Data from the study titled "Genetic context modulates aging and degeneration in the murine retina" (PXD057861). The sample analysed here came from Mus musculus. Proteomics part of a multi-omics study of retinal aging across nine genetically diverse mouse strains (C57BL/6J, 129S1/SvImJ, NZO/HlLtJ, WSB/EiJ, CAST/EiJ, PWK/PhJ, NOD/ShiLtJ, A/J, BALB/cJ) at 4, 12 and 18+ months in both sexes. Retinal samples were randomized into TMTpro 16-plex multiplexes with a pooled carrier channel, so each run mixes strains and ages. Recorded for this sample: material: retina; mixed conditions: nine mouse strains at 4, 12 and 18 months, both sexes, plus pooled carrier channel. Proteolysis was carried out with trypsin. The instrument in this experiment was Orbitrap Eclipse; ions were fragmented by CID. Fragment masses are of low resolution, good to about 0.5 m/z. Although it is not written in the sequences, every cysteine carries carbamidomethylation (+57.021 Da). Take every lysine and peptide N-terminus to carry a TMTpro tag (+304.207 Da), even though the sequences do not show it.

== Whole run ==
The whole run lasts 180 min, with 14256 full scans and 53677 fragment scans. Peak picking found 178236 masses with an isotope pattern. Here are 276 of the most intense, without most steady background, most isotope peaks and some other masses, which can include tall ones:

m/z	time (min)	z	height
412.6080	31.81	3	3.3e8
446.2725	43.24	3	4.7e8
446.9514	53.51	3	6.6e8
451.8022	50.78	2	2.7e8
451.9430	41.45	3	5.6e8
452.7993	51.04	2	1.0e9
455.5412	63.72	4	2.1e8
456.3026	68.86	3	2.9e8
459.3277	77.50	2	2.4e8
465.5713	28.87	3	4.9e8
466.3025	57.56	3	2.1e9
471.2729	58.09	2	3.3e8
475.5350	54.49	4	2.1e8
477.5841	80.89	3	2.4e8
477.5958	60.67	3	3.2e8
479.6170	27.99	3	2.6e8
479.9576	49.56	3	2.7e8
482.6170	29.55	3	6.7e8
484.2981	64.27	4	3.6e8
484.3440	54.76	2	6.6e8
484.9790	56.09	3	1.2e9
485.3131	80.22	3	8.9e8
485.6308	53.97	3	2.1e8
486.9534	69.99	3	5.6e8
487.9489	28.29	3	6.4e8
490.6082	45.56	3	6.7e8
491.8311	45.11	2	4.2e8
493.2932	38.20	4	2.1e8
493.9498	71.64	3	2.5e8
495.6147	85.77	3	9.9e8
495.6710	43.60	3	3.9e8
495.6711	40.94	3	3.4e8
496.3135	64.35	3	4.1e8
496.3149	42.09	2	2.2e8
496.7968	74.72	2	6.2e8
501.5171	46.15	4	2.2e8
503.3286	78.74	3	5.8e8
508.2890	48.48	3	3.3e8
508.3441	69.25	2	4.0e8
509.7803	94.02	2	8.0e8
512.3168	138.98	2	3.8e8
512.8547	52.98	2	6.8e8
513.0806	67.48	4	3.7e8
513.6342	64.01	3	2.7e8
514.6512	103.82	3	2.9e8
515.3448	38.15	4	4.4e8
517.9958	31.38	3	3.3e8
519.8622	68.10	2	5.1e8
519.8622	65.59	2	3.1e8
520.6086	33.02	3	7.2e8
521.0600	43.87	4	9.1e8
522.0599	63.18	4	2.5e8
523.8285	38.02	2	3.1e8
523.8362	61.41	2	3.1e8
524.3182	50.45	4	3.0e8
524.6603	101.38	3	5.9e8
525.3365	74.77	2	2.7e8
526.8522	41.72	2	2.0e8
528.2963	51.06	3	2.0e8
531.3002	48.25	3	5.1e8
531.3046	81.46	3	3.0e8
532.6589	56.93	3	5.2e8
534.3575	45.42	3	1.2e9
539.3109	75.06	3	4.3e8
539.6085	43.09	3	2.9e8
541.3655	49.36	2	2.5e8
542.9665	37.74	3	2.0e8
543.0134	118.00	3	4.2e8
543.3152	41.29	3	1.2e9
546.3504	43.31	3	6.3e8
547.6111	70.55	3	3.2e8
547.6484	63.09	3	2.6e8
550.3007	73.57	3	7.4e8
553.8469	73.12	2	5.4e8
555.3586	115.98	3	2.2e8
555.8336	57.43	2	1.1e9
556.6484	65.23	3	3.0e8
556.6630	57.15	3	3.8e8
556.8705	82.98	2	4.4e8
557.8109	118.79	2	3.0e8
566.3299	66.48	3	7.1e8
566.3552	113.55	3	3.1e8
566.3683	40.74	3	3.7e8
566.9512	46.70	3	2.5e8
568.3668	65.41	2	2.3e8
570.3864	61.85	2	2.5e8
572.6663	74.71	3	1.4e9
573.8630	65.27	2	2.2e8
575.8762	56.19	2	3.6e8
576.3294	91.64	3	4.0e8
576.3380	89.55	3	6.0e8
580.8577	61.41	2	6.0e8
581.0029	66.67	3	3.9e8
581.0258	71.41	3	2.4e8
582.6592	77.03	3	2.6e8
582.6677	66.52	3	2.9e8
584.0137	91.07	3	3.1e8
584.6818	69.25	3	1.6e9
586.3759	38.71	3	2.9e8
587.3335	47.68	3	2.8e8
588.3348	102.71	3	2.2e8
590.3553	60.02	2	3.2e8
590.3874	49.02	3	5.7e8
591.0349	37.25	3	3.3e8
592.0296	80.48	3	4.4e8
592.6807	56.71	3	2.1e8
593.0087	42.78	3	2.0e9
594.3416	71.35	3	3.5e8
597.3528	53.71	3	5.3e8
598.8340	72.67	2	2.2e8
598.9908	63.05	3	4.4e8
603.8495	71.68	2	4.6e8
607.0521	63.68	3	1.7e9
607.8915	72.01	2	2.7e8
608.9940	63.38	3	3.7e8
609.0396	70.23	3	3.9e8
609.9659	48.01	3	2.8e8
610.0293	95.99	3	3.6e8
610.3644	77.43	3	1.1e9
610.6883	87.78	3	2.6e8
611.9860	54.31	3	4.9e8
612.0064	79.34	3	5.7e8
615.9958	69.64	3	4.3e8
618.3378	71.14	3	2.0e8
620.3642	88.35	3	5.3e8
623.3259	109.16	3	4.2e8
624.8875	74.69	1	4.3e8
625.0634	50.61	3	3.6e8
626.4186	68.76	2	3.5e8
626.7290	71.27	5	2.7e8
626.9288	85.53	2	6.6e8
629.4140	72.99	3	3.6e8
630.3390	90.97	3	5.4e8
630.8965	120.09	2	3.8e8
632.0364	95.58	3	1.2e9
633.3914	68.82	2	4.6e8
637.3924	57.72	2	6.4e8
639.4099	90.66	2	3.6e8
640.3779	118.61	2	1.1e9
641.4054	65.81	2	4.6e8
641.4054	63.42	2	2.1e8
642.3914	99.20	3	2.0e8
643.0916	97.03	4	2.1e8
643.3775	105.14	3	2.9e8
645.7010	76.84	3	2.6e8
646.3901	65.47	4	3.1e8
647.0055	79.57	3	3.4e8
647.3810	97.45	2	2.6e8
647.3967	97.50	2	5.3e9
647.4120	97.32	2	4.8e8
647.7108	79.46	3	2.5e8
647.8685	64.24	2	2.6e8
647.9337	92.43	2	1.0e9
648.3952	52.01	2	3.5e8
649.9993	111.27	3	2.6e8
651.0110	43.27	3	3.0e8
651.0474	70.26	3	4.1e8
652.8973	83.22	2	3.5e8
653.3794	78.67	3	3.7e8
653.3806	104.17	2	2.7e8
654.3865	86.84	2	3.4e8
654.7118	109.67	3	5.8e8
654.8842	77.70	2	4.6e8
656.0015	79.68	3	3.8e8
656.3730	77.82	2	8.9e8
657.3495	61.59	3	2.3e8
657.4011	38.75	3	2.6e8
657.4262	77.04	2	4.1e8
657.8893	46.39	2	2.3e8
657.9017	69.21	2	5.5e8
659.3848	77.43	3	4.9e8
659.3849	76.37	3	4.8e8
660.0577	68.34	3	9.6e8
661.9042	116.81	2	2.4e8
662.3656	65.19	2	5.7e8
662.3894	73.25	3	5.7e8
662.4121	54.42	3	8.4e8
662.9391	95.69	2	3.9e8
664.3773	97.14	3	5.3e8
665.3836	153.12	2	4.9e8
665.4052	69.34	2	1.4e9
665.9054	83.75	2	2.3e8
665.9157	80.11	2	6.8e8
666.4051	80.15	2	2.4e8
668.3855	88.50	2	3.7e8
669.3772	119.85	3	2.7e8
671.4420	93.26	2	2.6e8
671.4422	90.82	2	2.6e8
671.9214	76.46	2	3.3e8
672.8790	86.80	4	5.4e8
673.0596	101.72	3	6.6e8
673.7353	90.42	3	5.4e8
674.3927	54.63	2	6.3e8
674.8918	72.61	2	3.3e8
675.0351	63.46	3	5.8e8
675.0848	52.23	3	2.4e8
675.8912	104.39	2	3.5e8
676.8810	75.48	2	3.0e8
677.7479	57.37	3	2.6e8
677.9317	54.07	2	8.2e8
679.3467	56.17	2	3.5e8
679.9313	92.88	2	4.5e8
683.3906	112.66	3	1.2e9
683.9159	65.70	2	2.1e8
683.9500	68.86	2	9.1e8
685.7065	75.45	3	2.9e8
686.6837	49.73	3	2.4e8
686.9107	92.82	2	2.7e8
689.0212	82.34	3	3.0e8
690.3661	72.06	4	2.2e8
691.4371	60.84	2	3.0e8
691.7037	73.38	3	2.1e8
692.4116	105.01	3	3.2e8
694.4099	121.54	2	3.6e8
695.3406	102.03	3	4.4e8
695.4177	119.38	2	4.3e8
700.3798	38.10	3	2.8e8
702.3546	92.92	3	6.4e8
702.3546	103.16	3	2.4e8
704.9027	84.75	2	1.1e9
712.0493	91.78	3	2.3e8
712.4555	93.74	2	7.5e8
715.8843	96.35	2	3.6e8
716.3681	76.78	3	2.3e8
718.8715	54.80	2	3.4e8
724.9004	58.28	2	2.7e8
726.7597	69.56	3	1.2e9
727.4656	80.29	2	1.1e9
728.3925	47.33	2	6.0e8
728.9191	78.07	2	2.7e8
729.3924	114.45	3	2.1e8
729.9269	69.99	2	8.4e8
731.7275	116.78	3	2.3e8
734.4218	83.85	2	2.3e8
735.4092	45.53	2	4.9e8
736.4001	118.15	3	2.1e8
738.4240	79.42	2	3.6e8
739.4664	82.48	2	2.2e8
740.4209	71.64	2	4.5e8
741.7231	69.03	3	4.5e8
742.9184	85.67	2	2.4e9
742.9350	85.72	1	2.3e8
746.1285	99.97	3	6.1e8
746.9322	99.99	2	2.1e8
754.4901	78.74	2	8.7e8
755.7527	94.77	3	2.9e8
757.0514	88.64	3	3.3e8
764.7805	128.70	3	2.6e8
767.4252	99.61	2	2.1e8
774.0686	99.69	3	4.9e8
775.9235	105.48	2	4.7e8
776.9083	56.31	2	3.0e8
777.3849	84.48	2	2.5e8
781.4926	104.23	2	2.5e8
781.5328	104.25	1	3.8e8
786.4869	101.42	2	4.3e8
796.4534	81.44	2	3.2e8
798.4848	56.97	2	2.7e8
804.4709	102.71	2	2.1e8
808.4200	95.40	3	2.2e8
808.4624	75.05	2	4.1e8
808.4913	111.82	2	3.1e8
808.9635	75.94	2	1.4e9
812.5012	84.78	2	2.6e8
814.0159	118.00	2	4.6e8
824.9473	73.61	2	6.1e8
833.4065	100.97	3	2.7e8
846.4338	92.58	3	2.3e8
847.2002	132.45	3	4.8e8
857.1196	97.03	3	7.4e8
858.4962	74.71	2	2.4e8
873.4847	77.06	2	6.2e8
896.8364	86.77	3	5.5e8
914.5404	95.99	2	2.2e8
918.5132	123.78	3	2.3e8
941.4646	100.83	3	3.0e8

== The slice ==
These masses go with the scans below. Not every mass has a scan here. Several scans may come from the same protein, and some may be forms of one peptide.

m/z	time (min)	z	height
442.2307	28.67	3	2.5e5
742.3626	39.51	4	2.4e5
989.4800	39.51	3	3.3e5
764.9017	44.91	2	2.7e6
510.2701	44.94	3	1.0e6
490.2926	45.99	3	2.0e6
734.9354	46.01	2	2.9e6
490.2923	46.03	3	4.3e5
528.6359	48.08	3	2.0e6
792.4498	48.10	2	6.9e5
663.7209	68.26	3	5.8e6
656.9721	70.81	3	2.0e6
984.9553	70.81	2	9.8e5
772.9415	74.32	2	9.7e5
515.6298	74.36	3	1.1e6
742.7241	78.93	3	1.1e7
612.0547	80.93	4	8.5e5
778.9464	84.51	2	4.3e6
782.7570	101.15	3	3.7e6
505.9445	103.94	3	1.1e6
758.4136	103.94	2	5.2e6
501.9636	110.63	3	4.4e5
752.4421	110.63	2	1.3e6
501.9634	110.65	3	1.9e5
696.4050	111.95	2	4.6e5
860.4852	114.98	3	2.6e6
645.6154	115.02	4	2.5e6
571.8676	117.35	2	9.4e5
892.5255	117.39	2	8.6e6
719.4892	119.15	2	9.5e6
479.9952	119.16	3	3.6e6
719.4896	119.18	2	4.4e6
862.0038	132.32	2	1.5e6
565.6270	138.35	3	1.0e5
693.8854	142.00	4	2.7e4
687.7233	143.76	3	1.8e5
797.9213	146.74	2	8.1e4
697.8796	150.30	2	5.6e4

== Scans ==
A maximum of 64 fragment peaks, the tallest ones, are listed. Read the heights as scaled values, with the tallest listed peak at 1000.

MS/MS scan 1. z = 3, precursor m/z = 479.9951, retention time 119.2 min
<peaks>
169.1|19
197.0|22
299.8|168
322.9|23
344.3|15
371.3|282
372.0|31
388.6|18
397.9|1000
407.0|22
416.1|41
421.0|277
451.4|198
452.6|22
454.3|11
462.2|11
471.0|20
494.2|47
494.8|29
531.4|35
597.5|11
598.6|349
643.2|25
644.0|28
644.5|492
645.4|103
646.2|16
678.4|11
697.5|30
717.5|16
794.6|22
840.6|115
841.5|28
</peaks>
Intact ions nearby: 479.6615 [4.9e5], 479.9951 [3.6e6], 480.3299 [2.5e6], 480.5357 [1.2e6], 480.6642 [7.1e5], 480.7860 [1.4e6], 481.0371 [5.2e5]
Potential peptides:
* ILIPVFK: 99%
Source protein: ATP-citrate synthase (Acly, Q91V92)
Peak identities:
397.9,y4 2+
644.5,b3
598.6,y2
371.3,b4 2+
421.0,b5 2+
451.4,y1
299.8,y2 2+
840.6,b5
645.4,b3 isotope
494.2,b6 2+
531.4,b2
697.5,y3
841.5,b5 isotope
322.9,b3 2+
452.6,y1 isotope
794.6,y4

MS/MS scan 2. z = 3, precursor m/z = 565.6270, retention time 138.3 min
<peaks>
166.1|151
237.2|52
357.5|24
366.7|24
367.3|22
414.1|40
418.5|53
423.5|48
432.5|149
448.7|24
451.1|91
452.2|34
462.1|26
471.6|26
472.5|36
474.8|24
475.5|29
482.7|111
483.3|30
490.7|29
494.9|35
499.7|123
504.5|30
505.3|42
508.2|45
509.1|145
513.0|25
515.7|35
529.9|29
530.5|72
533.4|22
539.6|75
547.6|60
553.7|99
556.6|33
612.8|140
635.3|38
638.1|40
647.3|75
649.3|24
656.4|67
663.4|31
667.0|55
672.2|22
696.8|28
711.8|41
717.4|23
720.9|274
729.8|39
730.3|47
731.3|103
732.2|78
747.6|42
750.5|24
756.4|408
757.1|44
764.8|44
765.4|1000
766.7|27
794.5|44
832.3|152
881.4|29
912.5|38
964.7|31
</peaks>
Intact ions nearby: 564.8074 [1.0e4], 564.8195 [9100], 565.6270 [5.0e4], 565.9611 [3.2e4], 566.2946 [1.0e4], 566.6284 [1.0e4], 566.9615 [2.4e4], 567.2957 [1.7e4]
Potential peptides: no reliable match

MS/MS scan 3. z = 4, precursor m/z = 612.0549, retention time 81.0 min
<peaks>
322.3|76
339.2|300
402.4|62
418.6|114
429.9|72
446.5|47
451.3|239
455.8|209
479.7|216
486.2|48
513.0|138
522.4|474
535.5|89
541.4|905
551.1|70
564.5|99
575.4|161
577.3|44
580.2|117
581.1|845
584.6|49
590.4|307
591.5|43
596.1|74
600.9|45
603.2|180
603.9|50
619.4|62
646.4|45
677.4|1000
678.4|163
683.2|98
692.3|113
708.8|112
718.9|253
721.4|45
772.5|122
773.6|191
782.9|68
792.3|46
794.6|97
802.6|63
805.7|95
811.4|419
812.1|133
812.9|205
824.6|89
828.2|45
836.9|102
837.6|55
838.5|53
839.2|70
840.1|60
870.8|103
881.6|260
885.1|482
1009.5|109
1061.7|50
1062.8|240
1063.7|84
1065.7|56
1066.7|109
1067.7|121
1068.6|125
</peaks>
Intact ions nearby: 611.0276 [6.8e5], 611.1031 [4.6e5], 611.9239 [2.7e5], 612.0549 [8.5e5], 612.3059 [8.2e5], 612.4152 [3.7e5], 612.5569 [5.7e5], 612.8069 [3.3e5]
Potential peptides:
* GVMEHLEHQAQGFPEEFR: 99%
Source protein: Spectrin beta chain, erythrocytic (Sptb, P15508)
Peak identities:
677.4,y5
885.1,b13 2+
522.4,b11 3+
811.4,b12 2+
590.4,b13 3+
339.2,y5 2+
881.6,y7
718.9,b10 2+
1062.8,b16 2+
451.3,y3
479.7,b10 3+
678.4,y5 isotope
580.2,y4
1009.5,y8
564.5,a3
794.6,y13 2+
824.6,y6
322.3,y2
429.9,b5 2+
782.9,b11 2+
619.4,b8 2+
721.4,b4

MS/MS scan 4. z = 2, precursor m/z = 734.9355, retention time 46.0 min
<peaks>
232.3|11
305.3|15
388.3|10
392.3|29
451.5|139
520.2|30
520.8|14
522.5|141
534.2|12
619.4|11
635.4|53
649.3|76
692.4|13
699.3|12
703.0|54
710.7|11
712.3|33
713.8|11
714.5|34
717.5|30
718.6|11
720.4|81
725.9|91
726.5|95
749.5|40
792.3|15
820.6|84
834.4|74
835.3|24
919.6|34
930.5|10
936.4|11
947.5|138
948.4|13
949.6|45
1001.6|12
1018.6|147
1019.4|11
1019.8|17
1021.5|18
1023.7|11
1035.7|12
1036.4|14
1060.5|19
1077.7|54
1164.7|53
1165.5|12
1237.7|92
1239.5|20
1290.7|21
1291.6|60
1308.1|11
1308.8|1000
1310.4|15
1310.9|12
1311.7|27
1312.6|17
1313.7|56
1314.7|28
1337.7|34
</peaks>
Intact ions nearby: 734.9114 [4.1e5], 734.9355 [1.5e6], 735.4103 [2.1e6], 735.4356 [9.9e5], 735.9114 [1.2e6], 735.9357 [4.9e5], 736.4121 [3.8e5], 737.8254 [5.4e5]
Potential peptides:
* SQEANLAK: 99%
Source protein: Emopamil-binding protein-like (Ebpl, Q9D0P0)
Peak identities:
1018.6,b7
522.5,y2
451.5,y1
947.5,b6
725.9,prec-H2O 2+
820.6,y5
720.4,b4
649.3,b3
834.4,b5
1077.7,y7
635.4,y3
949.6,y6
749.5,y4
919.6,a6
520.2,b2
392.3,b1
835.3,b5 isotope
948.4,b6 isotope

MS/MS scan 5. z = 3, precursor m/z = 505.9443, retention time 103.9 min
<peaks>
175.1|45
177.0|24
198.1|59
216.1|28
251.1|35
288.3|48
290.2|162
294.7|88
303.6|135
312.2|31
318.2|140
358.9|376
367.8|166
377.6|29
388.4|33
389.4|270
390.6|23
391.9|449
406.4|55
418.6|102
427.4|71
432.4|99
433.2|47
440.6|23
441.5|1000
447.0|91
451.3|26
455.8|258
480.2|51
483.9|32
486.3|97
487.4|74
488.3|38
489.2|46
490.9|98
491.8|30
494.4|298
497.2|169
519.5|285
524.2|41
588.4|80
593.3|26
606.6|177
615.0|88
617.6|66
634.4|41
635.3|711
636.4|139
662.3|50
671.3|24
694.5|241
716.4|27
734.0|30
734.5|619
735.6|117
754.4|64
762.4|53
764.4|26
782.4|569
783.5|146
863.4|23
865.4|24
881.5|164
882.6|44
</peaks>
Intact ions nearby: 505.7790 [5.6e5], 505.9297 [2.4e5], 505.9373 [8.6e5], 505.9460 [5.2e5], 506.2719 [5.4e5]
Potential peptides:
* TLSQFMDTLR: 99%
Source protein: Retinal-specific phospholipid-transporting ATPase ABCA4 (Abca4, O35600)
Peak identities:
441.5,b5 2+
635.3,y5
734.5,b4
782.4,y6
391.9,y6 2+
519.5,b2
389.4,y3
455.8,y7 2+
606.6,b3
367.8,b4 2+
881.5,b5
783.5,y6 isotope
318.2,y5 2+
636.4,y5 isotope
735.6,b4 isotope
432.4,b5-H2O 2+
486.3,y4-H2O
447.0,y7-H2O 2+
615.0,b8 2+
406.4,b1
288.3,y2
175.1,y1
882.6,b5 isotope
390.6,y3 isotope

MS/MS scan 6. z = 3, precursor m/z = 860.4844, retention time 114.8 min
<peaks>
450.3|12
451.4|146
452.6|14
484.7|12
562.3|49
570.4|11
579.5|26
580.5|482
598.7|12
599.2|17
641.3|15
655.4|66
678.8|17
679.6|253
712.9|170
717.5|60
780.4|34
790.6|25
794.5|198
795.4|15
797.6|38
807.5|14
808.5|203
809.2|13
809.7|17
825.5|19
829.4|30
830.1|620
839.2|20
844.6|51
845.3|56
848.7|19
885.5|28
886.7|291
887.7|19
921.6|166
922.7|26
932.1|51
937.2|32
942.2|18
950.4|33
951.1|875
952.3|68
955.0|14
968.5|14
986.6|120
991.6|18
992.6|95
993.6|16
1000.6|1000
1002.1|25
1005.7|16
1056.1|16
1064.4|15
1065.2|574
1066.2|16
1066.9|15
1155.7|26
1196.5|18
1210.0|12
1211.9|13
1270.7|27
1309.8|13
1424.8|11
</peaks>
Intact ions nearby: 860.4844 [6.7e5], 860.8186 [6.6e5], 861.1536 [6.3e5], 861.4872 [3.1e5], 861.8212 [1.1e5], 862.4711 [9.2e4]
Potential peptides:
* QHFPATPLLDYALEVEK: 99%
Source protein: ATP-citrate synthase (Acly, Q91V92)
Peak identities:
1000.6,b15 2+
951.1,b14 2+
830.1,b12 2+
1065.2,b16 2+
580.5,y2
886.7,b13 2+
679.6,y3
808.5,y4
794.5,b11 2+
712.9,b10 2+
921.6,y5
451.4,y1
986.6,b6
992.6,y6
655.4,b9 2+
717.5,b3
932.1,y14 2+
885.5,b5
1270.7,y8
1155.7,y7
922.7,y5 isotope
790.6,y4-H2O
993.6,y6 isotope
1424.8,b10

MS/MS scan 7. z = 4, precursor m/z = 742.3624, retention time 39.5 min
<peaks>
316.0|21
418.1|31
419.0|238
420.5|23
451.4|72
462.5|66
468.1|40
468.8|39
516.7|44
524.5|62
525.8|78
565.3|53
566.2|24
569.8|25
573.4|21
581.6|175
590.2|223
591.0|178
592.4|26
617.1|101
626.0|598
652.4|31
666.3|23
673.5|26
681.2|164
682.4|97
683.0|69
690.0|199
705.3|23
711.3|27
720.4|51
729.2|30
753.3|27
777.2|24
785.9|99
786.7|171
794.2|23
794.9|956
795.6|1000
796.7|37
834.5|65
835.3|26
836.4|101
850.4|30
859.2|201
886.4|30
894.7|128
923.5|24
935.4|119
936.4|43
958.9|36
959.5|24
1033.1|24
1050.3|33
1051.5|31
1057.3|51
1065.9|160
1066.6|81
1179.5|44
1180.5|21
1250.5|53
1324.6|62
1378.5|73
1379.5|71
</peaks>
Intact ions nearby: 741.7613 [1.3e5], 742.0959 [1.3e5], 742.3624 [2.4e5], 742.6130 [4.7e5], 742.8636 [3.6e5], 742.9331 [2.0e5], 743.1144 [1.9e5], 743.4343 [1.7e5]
Potential peptides:
* DGGGENTDEAQPQPQSQSPSSNK: 99%
Source protein: Serine/threonine-protein phosphatase 2A 56 kDa regulatory subunit (Ppp2r5d, Q7TNL5)
Peak identities:
794.9,y12 2+
626.0,b10 2+
419.0,y5 2+
590.2,b9 2+
859.2,y13 2+
690.0,b11 2+
681.2,b11-H2O 2+ or b11-NH3 2+
1065.9,b18 2+
894.7,y14 2+
935.4,b7
836.4,y5
785.9,y12-H2O 2+
1378.5,b11
451.4,y1
1379.5,b11 isotope
834.5,b6
1250.5,b10
565.3,y2
720.4,b5
1179.5,b9
936.4,b7 isotope
1050.3,b8
652.4,y3
835.3,b6 isotope
569.8,y8 2+
566.2,y2 isotope
923.5,y6
1180.5,b9 isotope

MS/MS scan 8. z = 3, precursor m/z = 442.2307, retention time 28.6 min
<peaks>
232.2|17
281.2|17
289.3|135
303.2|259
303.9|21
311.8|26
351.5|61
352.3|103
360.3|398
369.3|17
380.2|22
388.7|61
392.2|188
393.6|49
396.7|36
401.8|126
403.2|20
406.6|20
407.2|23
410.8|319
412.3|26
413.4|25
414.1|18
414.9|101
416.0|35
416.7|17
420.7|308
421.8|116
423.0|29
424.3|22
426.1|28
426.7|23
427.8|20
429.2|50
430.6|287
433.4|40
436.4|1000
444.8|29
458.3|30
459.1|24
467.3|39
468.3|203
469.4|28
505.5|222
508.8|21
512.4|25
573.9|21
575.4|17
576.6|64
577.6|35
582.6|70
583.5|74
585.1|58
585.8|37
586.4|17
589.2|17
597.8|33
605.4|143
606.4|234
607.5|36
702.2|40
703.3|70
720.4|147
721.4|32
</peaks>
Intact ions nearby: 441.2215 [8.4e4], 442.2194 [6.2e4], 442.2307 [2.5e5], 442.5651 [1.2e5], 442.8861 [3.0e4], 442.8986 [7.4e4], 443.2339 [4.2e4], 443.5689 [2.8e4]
Potential peptides:
* YHNTICGR: 99%
Source protein: Protein MEMO1 (Memo1, Q91VH6)
Peak identities:
436.4,prec-H2O 3+
360.3,b3 2+
410.8,b4 2+
303.2,b2 2+
606.4,y5
468.3,b1
392.2,y3
720.4,y6
605.4,b2
401.8,b4-H2O 2+
467.3,b5 2+
607.5,y5 isotope
721.4,y6 isotope
469.4,b1 isotope

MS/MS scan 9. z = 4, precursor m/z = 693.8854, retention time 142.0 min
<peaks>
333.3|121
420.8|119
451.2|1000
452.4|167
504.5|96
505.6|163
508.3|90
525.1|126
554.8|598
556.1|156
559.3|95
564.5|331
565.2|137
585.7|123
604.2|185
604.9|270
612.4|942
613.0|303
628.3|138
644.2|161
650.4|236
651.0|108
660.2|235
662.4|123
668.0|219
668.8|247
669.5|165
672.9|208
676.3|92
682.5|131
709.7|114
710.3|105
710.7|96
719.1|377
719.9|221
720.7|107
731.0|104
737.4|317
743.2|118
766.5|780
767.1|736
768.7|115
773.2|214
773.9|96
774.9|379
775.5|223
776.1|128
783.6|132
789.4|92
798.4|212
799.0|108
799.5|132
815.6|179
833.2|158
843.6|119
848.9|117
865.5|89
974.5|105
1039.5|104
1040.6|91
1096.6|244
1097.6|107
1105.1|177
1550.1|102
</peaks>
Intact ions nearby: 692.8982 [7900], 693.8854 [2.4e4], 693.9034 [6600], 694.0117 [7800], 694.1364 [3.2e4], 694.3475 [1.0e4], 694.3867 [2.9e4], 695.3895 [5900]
Potential peptides:
* EFPFALVVQTLPGTCEDLK: 99%
Source protein: Alpha-2-macroglobulin-P (A2m, Q6GQT1)
Peak identities:
451.2,y1
612.4,y8 2+
766.5,b11-H2O 2+
554.8,b7 2+
719.1,b10 2+
564.5,y2
668.8,y9 2+ or b9 2+
650.4,a3
775.5,b11 2+
1105.1,b17 2+
452.4,y1 isotope
833.2,y12 2+
783.6,y11 2+
662.4,y3-NH3
843.6,b13-H2O 2+
1550.1,b11

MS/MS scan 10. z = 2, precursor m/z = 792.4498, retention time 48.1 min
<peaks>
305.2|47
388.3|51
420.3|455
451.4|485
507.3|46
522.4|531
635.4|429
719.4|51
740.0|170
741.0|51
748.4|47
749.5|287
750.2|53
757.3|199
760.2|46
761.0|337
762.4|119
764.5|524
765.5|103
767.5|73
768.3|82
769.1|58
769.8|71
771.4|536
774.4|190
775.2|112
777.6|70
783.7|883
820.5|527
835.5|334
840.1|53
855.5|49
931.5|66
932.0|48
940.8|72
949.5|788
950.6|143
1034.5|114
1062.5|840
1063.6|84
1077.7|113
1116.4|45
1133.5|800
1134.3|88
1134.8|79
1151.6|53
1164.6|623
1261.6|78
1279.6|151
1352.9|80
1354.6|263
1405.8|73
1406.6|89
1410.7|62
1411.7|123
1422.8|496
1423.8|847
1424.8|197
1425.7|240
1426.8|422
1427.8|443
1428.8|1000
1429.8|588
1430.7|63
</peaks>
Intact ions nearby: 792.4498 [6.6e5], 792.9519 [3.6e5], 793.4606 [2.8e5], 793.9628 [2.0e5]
Relative to scan 4, this peptide measures about 115.03 Da heavier. Shared peaks include that scan's y1, y2, y4, y5 and y7. Shifted by that mass: scan 4's b1 to 507.3 (b2 here), b3 to 764.5 (b4 here), b4 to 835.5 (b5 here), b6 to 1062.5 (b7 here), b7 to 1133.5 (b8 here).
Potential peptides:
* DSQEANLAK: 99%
Source protein: Emopamil-binding protein-like (Ebpl, Q9D0P0)
Peak identities:
783.7,prec-H2O 2+
1062.5,b7
1133.5,b8
949.5,y6 or b6
1164.6,y8
522.4,y2
820.5,y5
764.5,b4
451.4,y1
420.3,b1
635.4,y3 or b3
835.5,b5
749.5,y4
1034.5,a7
1077.7,y7
765.5,b4 isotope
1063.6,b7 isotope
507.3,b2

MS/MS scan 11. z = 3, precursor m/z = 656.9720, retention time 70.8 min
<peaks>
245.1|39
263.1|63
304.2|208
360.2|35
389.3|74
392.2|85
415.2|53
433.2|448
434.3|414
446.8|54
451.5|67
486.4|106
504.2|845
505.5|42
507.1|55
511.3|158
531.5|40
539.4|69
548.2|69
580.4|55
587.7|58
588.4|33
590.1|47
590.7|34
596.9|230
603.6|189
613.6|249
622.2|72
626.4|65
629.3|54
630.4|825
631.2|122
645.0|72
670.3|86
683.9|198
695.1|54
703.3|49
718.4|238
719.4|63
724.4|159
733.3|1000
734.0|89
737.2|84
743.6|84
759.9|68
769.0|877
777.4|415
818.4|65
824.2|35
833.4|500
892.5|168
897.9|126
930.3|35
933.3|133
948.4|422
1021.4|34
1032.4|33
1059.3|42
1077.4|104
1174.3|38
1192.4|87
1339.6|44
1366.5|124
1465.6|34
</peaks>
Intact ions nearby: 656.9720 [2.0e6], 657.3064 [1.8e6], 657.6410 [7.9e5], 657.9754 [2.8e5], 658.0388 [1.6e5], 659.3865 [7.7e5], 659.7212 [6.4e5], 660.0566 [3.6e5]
Potential peptides:
* EPVFDEDDDVAEER: 99%
Source protein: Retinal-specific phospholipid-transporting ATPase ABCA4 (Abca4, O35600)
Peak identities:
733.3,b10 2+
769.0,b11 2+
504.2,y4
630.4,b3
833.4,y7 or b12 2+
433.2,y3
948.4,y8
777.4,b4
718.4,y6
596.9,y10 2+
304.2,y2
683.9,b9 2+
892.5,b5
724.4,b10-H2O 2+
511.3,b6 2+
897.9,b13 2+
1366.5,b9
631.2,b3 isotope
1077.4,y9
1192.4,y10
670.3,y11 2+
539.4,y9 2+
626.4,b8 2+
719.4,y6 isotope
415.2,y3-H2O
1339.6,y11
1465.6,b10
1021.4,b6

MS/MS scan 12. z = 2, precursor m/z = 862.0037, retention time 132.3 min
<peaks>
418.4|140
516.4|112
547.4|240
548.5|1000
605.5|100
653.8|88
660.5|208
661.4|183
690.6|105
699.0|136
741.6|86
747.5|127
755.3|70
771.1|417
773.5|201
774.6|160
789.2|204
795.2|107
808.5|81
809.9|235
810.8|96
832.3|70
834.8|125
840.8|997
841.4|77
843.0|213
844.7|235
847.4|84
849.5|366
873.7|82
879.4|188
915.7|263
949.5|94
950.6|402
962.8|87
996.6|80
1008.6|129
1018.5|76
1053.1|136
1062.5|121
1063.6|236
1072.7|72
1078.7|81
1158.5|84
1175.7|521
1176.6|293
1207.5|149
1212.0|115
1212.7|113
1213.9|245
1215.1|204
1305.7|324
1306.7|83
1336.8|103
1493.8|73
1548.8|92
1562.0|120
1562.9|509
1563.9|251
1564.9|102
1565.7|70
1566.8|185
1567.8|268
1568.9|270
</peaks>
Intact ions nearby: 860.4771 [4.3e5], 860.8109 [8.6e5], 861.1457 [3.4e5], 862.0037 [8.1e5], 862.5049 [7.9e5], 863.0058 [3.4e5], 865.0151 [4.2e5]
Potential peptides:
* LELLAAYEEVIR: 99%
Source protein: Drebrin (Dbn1, Q9QXS6)
Peak identities:
950.6,y8
1305.7,y11
915.7,b6
547.4,b2
1063.6,y9
844.7,b5
660.5,b3
773.5,b4
879.4,y7
1207.5,b8
418.4,b1
516.4,y4
1336.8,b9
1548.8,b11
1306.7,y11 isotope
808.5,y6
1078.7,b7
755.3,b4-H2O

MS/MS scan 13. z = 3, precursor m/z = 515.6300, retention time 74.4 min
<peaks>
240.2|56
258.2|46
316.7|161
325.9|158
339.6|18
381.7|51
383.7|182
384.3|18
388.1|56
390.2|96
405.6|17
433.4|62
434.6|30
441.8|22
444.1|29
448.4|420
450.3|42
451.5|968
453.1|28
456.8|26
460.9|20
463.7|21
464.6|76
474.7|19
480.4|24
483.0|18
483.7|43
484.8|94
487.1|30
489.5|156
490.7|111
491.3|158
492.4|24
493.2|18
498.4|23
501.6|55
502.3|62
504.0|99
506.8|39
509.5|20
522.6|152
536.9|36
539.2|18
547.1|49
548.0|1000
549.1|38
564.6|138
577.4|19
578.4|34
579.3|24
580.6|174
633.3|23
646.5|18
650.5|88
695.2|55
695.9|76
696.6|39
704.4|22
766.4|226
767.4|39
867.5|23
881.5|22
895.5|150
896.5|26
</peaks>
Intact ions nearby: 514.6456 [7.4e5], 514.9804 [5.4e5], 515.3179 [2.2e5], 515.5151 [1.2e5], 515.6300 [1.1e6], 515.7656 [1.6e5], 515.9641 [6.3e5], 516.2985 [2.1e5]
Potential peptides:
* QFWEQAK: 99%
Source protein: Drebrin (Dbn1, Q9QXS6)
Peak identities:
548.0,b6 2+
451.5,y1
448.4,b4 2+
766.4,b3
580.6,b2
325.9,y3 2+
522.6,y2
895.5,b4
390.2,y4 2+
650.5,y3
767.4,b3 isotope
896.5,b4 isotope

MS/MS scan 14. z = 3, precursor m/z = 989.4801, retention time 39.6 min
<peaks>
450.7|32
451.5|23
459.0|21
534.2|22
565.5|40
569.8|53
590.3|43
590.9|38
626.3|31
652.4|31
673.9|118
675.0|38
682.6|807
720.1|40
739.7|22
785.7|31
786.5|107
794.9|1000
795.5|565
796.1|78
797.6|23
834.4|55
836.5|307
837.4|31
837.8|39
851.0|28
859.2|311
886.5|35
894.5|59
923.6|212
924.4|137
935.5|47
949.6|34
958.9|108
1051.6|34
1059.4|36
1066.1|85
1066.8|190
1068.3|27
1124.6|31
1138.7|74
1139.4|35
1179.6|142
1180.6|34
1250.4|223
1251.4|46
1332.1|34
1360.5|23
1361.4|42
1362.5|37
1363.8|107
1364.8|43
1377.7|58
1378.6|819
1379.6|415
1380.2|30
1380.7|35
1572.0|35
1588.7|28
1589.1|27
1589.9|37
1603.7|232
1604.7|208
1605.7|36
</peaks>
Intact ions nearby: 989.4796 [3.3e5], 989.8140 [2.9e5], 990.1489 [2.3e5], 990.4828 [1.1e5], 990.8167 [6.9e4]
Same neutral mass as scan 7, at another charge and at about the same time. Recurring here: that scan's y2, y3, y5, y6, y8 2+, y12 2+, y13 2+ and y14 2+.
Potential peptides:
* DGGGENTDEAQPQPQSQSPSSNK: 99%
Source protein: Serine/threonine-protein phosphatase 2A 56 kDa regulatory subunit (Ppp2r5d, Q7TNL5)
Peak identities:
794.9,y12 2+
1378.6,b11
682.6,y10 2+
1379.6,b11 isotope
859.2,y13 2+
836.5,y5
1603.7,b13
923.6,y6
1604.7,b13 isotope
1179.6,b9 or y19-H2O 2+
924.4,y6 isotope
958.9,y15 2+ or b16 2+
1363.8,y10
1066.1,b18 2+
1138.7,y8
894.5,y14 2+
834.4,b6
569.8,y8 2+
935.5,b7
1364.8,y10 isotope
565.5,y2
1051.6,y7
652.4,y3
837.4,y5 isotope
534.2,b3

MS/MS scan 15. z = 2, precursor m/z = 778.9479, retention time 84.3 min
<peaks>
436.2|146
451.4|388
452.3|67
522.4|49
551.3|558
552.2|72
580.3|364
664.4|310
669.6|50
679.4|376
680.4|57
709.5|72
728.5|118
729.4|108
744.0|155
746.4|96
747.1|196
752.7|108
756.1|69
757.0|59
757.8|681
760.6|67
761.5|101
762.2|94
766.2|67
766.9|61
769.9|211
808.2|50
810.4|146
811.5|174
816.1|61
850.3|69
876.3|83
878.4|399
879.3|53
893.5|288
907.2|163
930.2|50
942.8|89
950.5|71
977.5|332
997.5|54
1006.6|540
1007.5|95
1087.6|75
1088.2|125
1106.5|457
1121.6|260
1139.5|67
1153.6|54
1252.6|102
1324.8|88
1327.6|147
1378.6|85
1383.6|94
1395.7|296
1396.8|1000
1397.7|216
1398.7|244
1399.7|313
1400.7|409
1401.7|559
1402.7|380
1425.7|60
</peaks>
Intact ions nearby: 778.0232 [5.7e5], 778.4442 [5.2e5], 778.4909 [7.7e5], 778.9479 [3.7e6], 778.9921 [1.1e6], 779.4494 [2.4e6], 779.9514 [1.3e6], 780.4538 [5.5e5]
Potential peptides:
* MDIDVVEK: 99%
Source protein: Retinal-specific phospholipid-transporting ATPase ABCA4 (Abca4, O35600)
Peak identities:
551.3,b2
1006.6,y6
1106.5,b7
878.4,b5
451.4,y1
679.4,y3
580.3,y2
977.5,b6
664.4,b3
893.5,y5
1121.6,y7
769.9,prec-H2O 2+
436.2,b1
761.5,y4-NH3
1007.5,y6 isotope
552.2,b2 isotope
760.6,y4-H2O
452.3,y1 isotope
680.4,y3 isotope
879.3,b5 isotope

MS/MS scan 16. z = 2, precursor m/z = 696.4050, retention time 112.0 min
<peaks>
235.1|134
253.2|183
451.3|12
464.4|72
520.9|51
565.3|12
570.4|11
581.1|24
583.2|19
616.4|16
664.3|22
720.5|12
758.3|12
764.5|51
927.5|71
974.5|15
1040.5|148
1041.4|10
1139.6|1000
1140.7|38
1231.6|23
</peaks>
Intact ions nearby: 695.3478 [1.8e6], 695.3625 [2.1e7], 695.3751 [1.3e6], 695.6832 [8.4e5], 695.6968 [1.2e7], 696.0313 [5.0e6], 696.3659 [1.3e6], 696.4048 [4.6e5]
Potential peptides:
* IFAQYLVPH: 99%
Source protein: Sister chromatid cohesion protein PDS5 homolog A (Pds5a, Q6A026)
Peak identities:
1139.6,b7
253.2,y2
1040.5,b6
235.1,y2-H2O
927.5,b5
764.5,b4
1140.7,b7 isotope
974.5,y8
565.3,b2
1041.4,b6 isotope

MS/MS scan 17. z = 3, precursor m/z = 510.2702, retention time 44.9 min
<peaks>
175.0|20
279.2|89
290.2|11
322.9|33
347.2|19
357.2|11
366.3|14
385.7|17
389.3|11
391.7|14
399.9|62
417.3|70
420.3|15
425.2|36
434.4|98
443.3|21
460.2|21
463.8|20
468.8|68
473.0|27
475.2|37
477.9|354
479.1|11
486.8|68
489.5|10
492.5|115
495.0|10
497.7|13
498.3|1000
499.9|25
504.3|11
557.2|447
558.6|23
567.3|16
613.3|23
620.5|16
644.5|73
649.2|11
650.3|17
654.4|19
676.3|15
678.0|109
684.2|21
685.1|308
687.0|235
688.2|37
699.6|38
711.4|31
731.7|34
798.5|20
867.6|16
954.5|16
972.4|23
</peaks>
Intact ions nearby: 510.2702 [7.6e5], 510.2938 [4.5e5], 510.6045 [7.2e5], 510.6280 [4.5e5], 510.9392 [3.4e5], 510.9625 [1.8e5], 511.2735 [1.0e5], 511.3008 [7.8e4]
Potential peptides:
* VYSGSSSPAVDR: 99%
Source protein: Retinal-specific phospholipid-transporting ATPase ABCA4 (Abca4, O35600)
Peak identities:
557.2,y5
477.9,b7-H2O 2+
678.0,b11 2+
434.4,b6-H2O 2+
279.2,y5 2+
644.5,y6
486.8,b7 2+
322.9,y6 2+
711.4,b4
972.4,b7
460.2,y4
798.5,b5

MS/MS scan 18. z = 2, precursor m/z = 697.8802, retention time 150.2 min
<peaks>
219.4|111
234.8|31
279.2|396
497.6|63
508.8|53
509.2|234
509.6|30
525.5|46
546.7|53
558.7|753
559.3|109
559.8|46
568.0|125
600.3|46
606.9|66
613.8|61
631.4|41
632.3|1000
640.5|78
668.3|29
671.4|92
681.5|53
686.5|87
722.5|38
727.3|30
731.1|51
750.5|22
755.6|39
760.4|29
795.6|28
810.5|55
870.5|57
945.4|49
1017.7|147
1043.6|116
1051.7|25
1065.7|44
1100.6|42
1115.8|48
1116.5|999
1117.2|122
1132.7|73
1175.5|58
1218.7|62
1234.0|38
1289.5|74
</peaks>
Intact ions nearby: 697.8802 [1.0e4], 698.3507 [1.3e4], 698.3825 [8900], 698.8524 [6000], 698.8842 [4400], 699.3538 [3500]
Potential peptides:
* SIYSDFVFL: 99%
Source protein: NADH dehydrogenase [ubiquinone] 1 alpha subcomplex subunit 10, mitochondrial (Ndufa10, Q99LC3)
Peak identities:
1116.5,b7
279.2,y2
1017.7,b6
870.5,b5
525.5,y4
755.6,b4
727.3,y6
668.3,b3

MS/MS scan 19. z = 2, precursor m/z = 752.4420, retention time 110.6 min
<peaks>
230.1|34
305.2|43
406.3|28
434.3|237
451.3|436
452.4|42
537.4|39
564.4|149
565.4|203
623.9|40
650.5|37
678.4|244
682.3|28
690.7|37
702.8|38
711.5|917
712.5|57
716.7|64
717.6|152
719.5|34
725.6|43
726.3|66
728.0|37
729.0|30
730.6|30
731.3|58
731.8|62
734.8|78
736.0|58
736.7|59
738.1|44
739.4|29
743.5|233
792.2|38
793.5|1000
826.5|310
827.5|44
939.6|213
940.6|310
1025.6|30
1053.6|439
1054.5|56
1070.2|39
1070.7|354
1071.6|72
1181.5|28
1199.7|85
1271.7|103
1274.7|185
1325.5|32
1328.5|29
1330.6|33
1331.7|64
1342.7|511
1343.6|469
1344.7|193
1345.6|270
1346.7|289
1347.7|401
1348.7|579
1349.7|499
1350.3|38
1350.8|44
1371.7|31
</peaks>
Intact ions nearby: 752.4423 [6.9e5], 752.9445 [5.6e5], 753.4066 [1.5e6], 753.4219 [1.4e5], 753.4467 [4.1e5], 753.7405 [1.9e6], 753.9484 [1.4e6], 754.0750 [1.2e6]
Potential peptides:
* EMLDFLK: 98%
Source protein: Retinal-specific phospholipid-transporting ATPase ABCA4 (Abca4, O35600)
Peak identities:
793.5,b4
711.5,y3
1053.6,b6
451.3,y1
1070.7,y6
940.6,b5
826.5,y4
678.4,b3
434.3,b1 or y1-NH3
743.5,prec-H2O 2+
939.6,y5
565.4,b2
564.4,y2
1071.6,y6 isotope
712.5,y3 isotope
1054.5,b6 isotope
827.5,y4 isotope
452.4,y1 isotope
537.4,a2
650.5,a3
1025.6,a6
406.3,a1

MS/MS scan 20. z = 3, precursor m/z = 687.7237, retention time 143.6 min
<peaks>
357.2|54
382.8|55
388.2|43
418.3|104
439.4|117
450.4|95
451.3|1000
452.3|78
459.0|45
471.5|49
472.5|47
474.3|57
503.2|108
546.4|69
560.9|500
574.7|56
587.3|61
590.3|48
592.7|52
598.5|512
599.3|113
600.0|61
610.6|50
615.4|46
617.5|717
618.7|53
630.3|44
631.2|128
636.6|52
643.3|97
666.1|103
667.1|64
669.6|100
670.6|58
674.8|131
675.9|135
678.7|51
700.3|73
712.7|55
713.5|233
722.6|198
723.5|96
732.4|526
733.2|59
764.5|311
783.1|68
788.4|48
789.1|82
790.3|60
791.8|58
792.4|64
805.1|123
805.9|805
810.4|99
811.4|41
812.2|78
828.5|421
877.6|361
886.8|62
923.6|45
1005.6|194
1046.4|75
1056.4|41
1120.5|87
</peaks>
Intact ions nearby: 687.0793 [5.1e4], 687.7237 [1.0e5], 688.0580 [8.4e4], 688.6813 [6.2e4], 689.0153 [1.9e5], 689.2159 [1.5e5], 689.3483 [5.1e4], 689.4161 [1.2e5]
Potential peptides:
* LQAFLQDLDDFK: 99%
Source protein: Spectrin beta chain, erythrocytic (Sptb, P15508)
Peak identities:
451.3,y1
805.9,b11 2+
617.5,b3 or b8 2+
732.4,b10 2+
598.5,y2
560.9,b7 2+
828.5,y4
877.6,b5
764.5,b4
713.5,y3
1005.6,b6
674.8,b9 2+
439.4,b5 2+
599.3,y2 isotope
503.2,b6 2+
418.3,b1
666.1,b9-H2O 2+
810.4,y4-H2O
452.3,y1 isotope
546.4,b2
923.6,y5-H2O

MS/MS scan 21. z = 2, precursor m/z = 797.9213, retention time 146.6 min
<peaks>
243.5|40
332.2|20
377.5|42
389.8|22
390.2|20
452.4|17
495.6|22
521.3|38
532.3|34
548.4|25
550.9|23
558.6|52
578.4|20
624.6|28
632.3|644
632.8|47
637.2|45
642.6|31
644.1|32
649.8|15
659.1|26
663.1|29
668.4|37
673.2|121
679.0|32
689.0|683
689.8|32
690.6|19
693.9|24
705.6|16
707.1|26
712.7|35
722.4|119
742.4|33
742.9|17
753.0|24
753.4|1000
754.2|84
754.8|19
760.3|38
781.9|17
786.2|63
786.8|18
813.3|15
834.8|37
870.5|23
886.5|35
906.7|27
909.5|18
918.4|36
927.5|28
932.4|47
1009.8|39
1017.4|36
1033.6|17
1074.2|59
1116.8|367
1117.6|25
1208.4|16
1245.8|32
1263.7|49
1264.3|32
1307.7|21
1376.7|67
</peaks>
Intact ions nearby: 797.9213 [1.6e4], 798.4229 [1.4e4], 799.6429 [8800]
Compared with scan 18, this peptide measures about 200.08 Da heavier. Shared peaks include that scan's b3, b5, b6 and b7. Shifted by that mass: scan 18's y6 to 927.5 (y8 here).
Potential peptides:
* SIYSDFVFLEA: 90%
Source protein: NADH dehydrogenase [ubiquinone] 1 alpha subcomplex subunit 10, mitochondrial (Ndufa10, Q99LC3)
Peak identities:
1116.8,b7
1376.7,b9
1263.7,b8
668.4,b3
1017.4,b6
1245.8,b8-H2O
927.5,y8
1117.6,b7 isotope
870.5,b5
332.2,y3

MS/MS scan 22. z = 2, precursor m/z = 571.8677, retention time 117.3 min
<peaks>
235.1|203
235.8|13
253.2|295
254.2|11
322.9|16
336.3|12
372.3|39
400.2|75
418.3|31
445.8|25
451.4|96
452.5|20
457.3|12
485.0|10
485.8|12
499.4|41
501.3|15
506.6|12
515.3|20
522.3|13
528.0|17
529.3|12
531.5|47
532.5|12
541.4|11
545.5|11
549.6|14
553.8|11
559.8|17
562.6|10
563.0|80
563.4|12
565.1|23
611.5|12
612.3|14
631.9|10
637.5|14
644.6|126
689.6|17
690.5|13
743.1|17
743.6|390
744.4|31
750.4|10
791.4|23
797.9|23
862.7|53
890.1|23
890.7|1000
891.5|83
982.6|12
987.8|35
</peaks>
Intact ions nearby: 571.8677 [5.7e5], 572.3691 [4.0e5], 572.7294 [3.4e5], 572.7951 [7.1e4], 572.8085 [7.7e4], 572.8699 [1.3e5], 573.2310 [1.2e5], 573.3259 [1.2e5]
Potential peptides:
* LLIVFPH: 99%
Source protein: Retinal-specific phospholipid-transporting ATPase ABCA4 (Abca4, O35600)
Peak identities:
890.7,b5
743.6,b4
253.2,y2
235.1,y2-H2O
644.6,b3
891.5,b5 isotope
563.0,prec-H2O 2+
400.2,y3
862.7,a5
531.5,b2
499.4,y4
987.8,b6
418.3,b1
532.5,b2 isotope

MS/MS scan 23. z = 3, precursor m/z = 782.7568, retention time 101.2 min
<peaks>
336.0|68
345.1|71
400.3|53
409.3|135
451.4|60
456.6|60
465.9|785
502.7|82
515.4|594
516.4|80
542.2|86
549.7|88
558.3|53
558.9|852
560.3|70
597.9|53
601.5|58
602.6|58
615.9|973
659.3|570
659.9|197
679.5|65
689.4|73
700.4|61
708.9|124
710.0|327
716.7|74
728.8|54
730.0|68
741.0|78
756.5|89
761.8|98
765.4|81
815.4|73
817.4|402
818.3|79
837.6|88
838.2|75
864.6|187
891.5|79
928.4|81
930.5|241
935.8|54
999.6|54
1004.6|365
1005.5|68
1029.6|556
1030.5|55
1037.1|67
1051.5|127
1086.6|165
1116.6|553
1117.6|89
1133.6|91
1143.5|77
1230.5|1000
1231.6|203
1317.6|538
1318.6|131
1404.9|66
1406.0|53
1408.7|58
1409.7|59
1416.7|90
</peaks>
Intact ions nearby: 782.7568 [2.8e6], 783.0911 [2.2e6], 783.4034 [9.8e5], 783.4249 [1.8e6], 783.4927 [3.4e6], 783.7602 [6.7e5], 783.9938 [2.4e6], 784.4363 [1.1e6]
Potential peptides:
* GPTEQLVSPEPEVYEIVR: 99%
Source protein: Protein phosphatase 1B (Ppm1b, P36993)
Peak identities:
1230.5,y10
615.9,y10 2+
465.9,b6 2+
515.4,b7 2+
659.3,y11 2+
1029.6,b7
1116.6,b8
1317.6,y11
817.4,b5
1004.6,y8
930.5,b6
1231.6,y10 isotope
1086.6,b17 2+
409.3,b5 2+
1318.6,y11 isotope
708.9,y12 2+
1133.6,y9
1416.7,y12
756.5,y13-H2O 2+
1117.6,b8 isotope
502.7,y8 2+
765.4,y13 2+
818.3,b5 isotope
689.4,b4
560.3,b3
1005.5,y8 isotope
1037.1,b16 2+
1030.5,b7 isotope
558.3,y9-H2O 2+

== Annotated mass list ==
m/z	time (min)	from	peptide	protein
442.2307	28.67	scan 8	YHNTICGR	Memo1
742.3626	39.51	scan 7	DGGGENTDEAQPQPQSQSPSSNK	Ppp2r5d
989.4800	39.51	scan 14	DGGGENTDEAQPQPQSQSPSSNK	Ppp2r5d
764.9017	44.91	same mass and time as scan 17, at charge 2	VYSGSSSPAVDR	Abca4
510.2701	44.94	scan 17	VYSGSSSPAVDR	Abca4
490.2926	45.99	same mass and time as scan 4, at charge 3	SQEANLAK	Ebpl
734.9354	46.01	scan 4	SQEANLAK	Ebpl
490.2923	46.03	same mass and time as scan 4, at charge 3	SQEANLAK	Ebpl
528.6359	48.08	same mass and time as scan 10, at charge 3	DSQEANLAK	Ebpl
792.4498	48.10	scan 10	DSQEANLAK	Ebpl
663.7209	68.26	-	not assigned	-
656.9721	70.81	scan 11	EPVFDEDDDVAEER	Abca4
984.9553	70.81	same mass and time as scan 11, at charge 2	EPVFDEDDDVAEER	Abca4
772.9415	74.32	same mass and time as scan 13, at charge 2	QFWEQAK	Dbn1
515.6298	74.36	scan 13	QFWEQAK	Dbn1
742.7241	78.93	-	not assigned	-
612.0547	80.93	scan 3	GVMEHLEHQAQGFPEEFR	Sptb
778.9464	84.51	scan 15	MDIDVVEK	Abca4
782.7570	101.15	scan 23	GPTEQLVSPEPEVYEIVR	Ppm1b
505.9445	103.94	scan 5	TLSQFMDTLR	Abca4
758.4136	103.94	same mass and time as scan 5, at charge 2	TLSQFMDTLR	Abca4
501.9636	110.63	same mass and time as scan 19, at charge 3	EMLDFLK	Abca4
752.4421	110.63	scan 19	EMLDFLK	Abca4
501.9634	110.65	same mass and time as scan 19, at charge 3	EMLDFLK	Abca4
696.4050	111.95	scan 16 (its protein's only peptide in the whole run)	IFAQYLVPH	Pds5a (rests on one peptide)
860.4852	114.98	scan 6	QHFPATPLLDYALEVEK	Acly
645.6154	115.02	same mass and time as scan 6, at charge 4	QHFPATPLLDYALEVEK	Acly
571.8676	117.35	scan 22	LLIVFPH	Abca4
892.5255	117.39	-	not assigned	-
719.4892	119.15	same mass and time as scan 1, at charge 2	ILIPVFK	Acly
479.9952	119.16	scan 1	ILIPVFK	Acly
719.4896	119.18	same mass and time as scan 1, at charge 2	ILIPVFK	Acly
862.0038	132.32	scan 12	LELLAAYEEVIR	Dbn1
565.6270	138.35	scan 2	not assigned	-
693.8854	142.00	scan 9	EFPFALVVQTLPGTCEDLK	A2m
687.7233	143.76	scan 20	LQAFLQDLDDFK	Sptb
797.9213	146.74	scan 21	SIYSDFVFLEA	Ndufa10
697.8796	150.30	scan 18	SIYSDFVFL	Ndufa10

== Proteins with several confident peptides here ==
- Scans 1 and 6: 2 peptides of ATP-citrate synthase (Acly, Q91V92). These scans cover residues 538-544 and 986-1002 of its 1091 residues.
- Scans 3 and 20: 2 peptides of Spectrin beta chain, erythrocytic (Sptb, P15508). These scans cover residues 789-806 and 1055-1066 of its 2128 residues.
- Scans 4 and 10: 2 peptides of Emopamil-binding protein-like (Ebpl, Q9D0P0). These scans cover residues 195-203 of its 206 residues.
- Scans 5, 11, 15, 17, 19 and 22: 6 peptides of Retinal-specific phospholipid-transporting ATPase ABCA4 (Abca4, O35600). These scans cover residues 131-140, 573-580, 1600-1606, 1831-1837, 1911-1924 and 1945-1956 of its 2310 residues.
- Scans 12 and 13: 2 peptides of Drebrin (Dbn1, Q9QXS6). These scans cover residues 11-22 and 179-185 of its 706 residues.
- Scans 18 and 21: 2 peptides of NADH dehydrogenase [ubiquinone] 1 alpha subcomplex subunit 10, mitochondrial (Ndufa10, Q99LC3). These scans cover residues 162-172 of its 355 residues.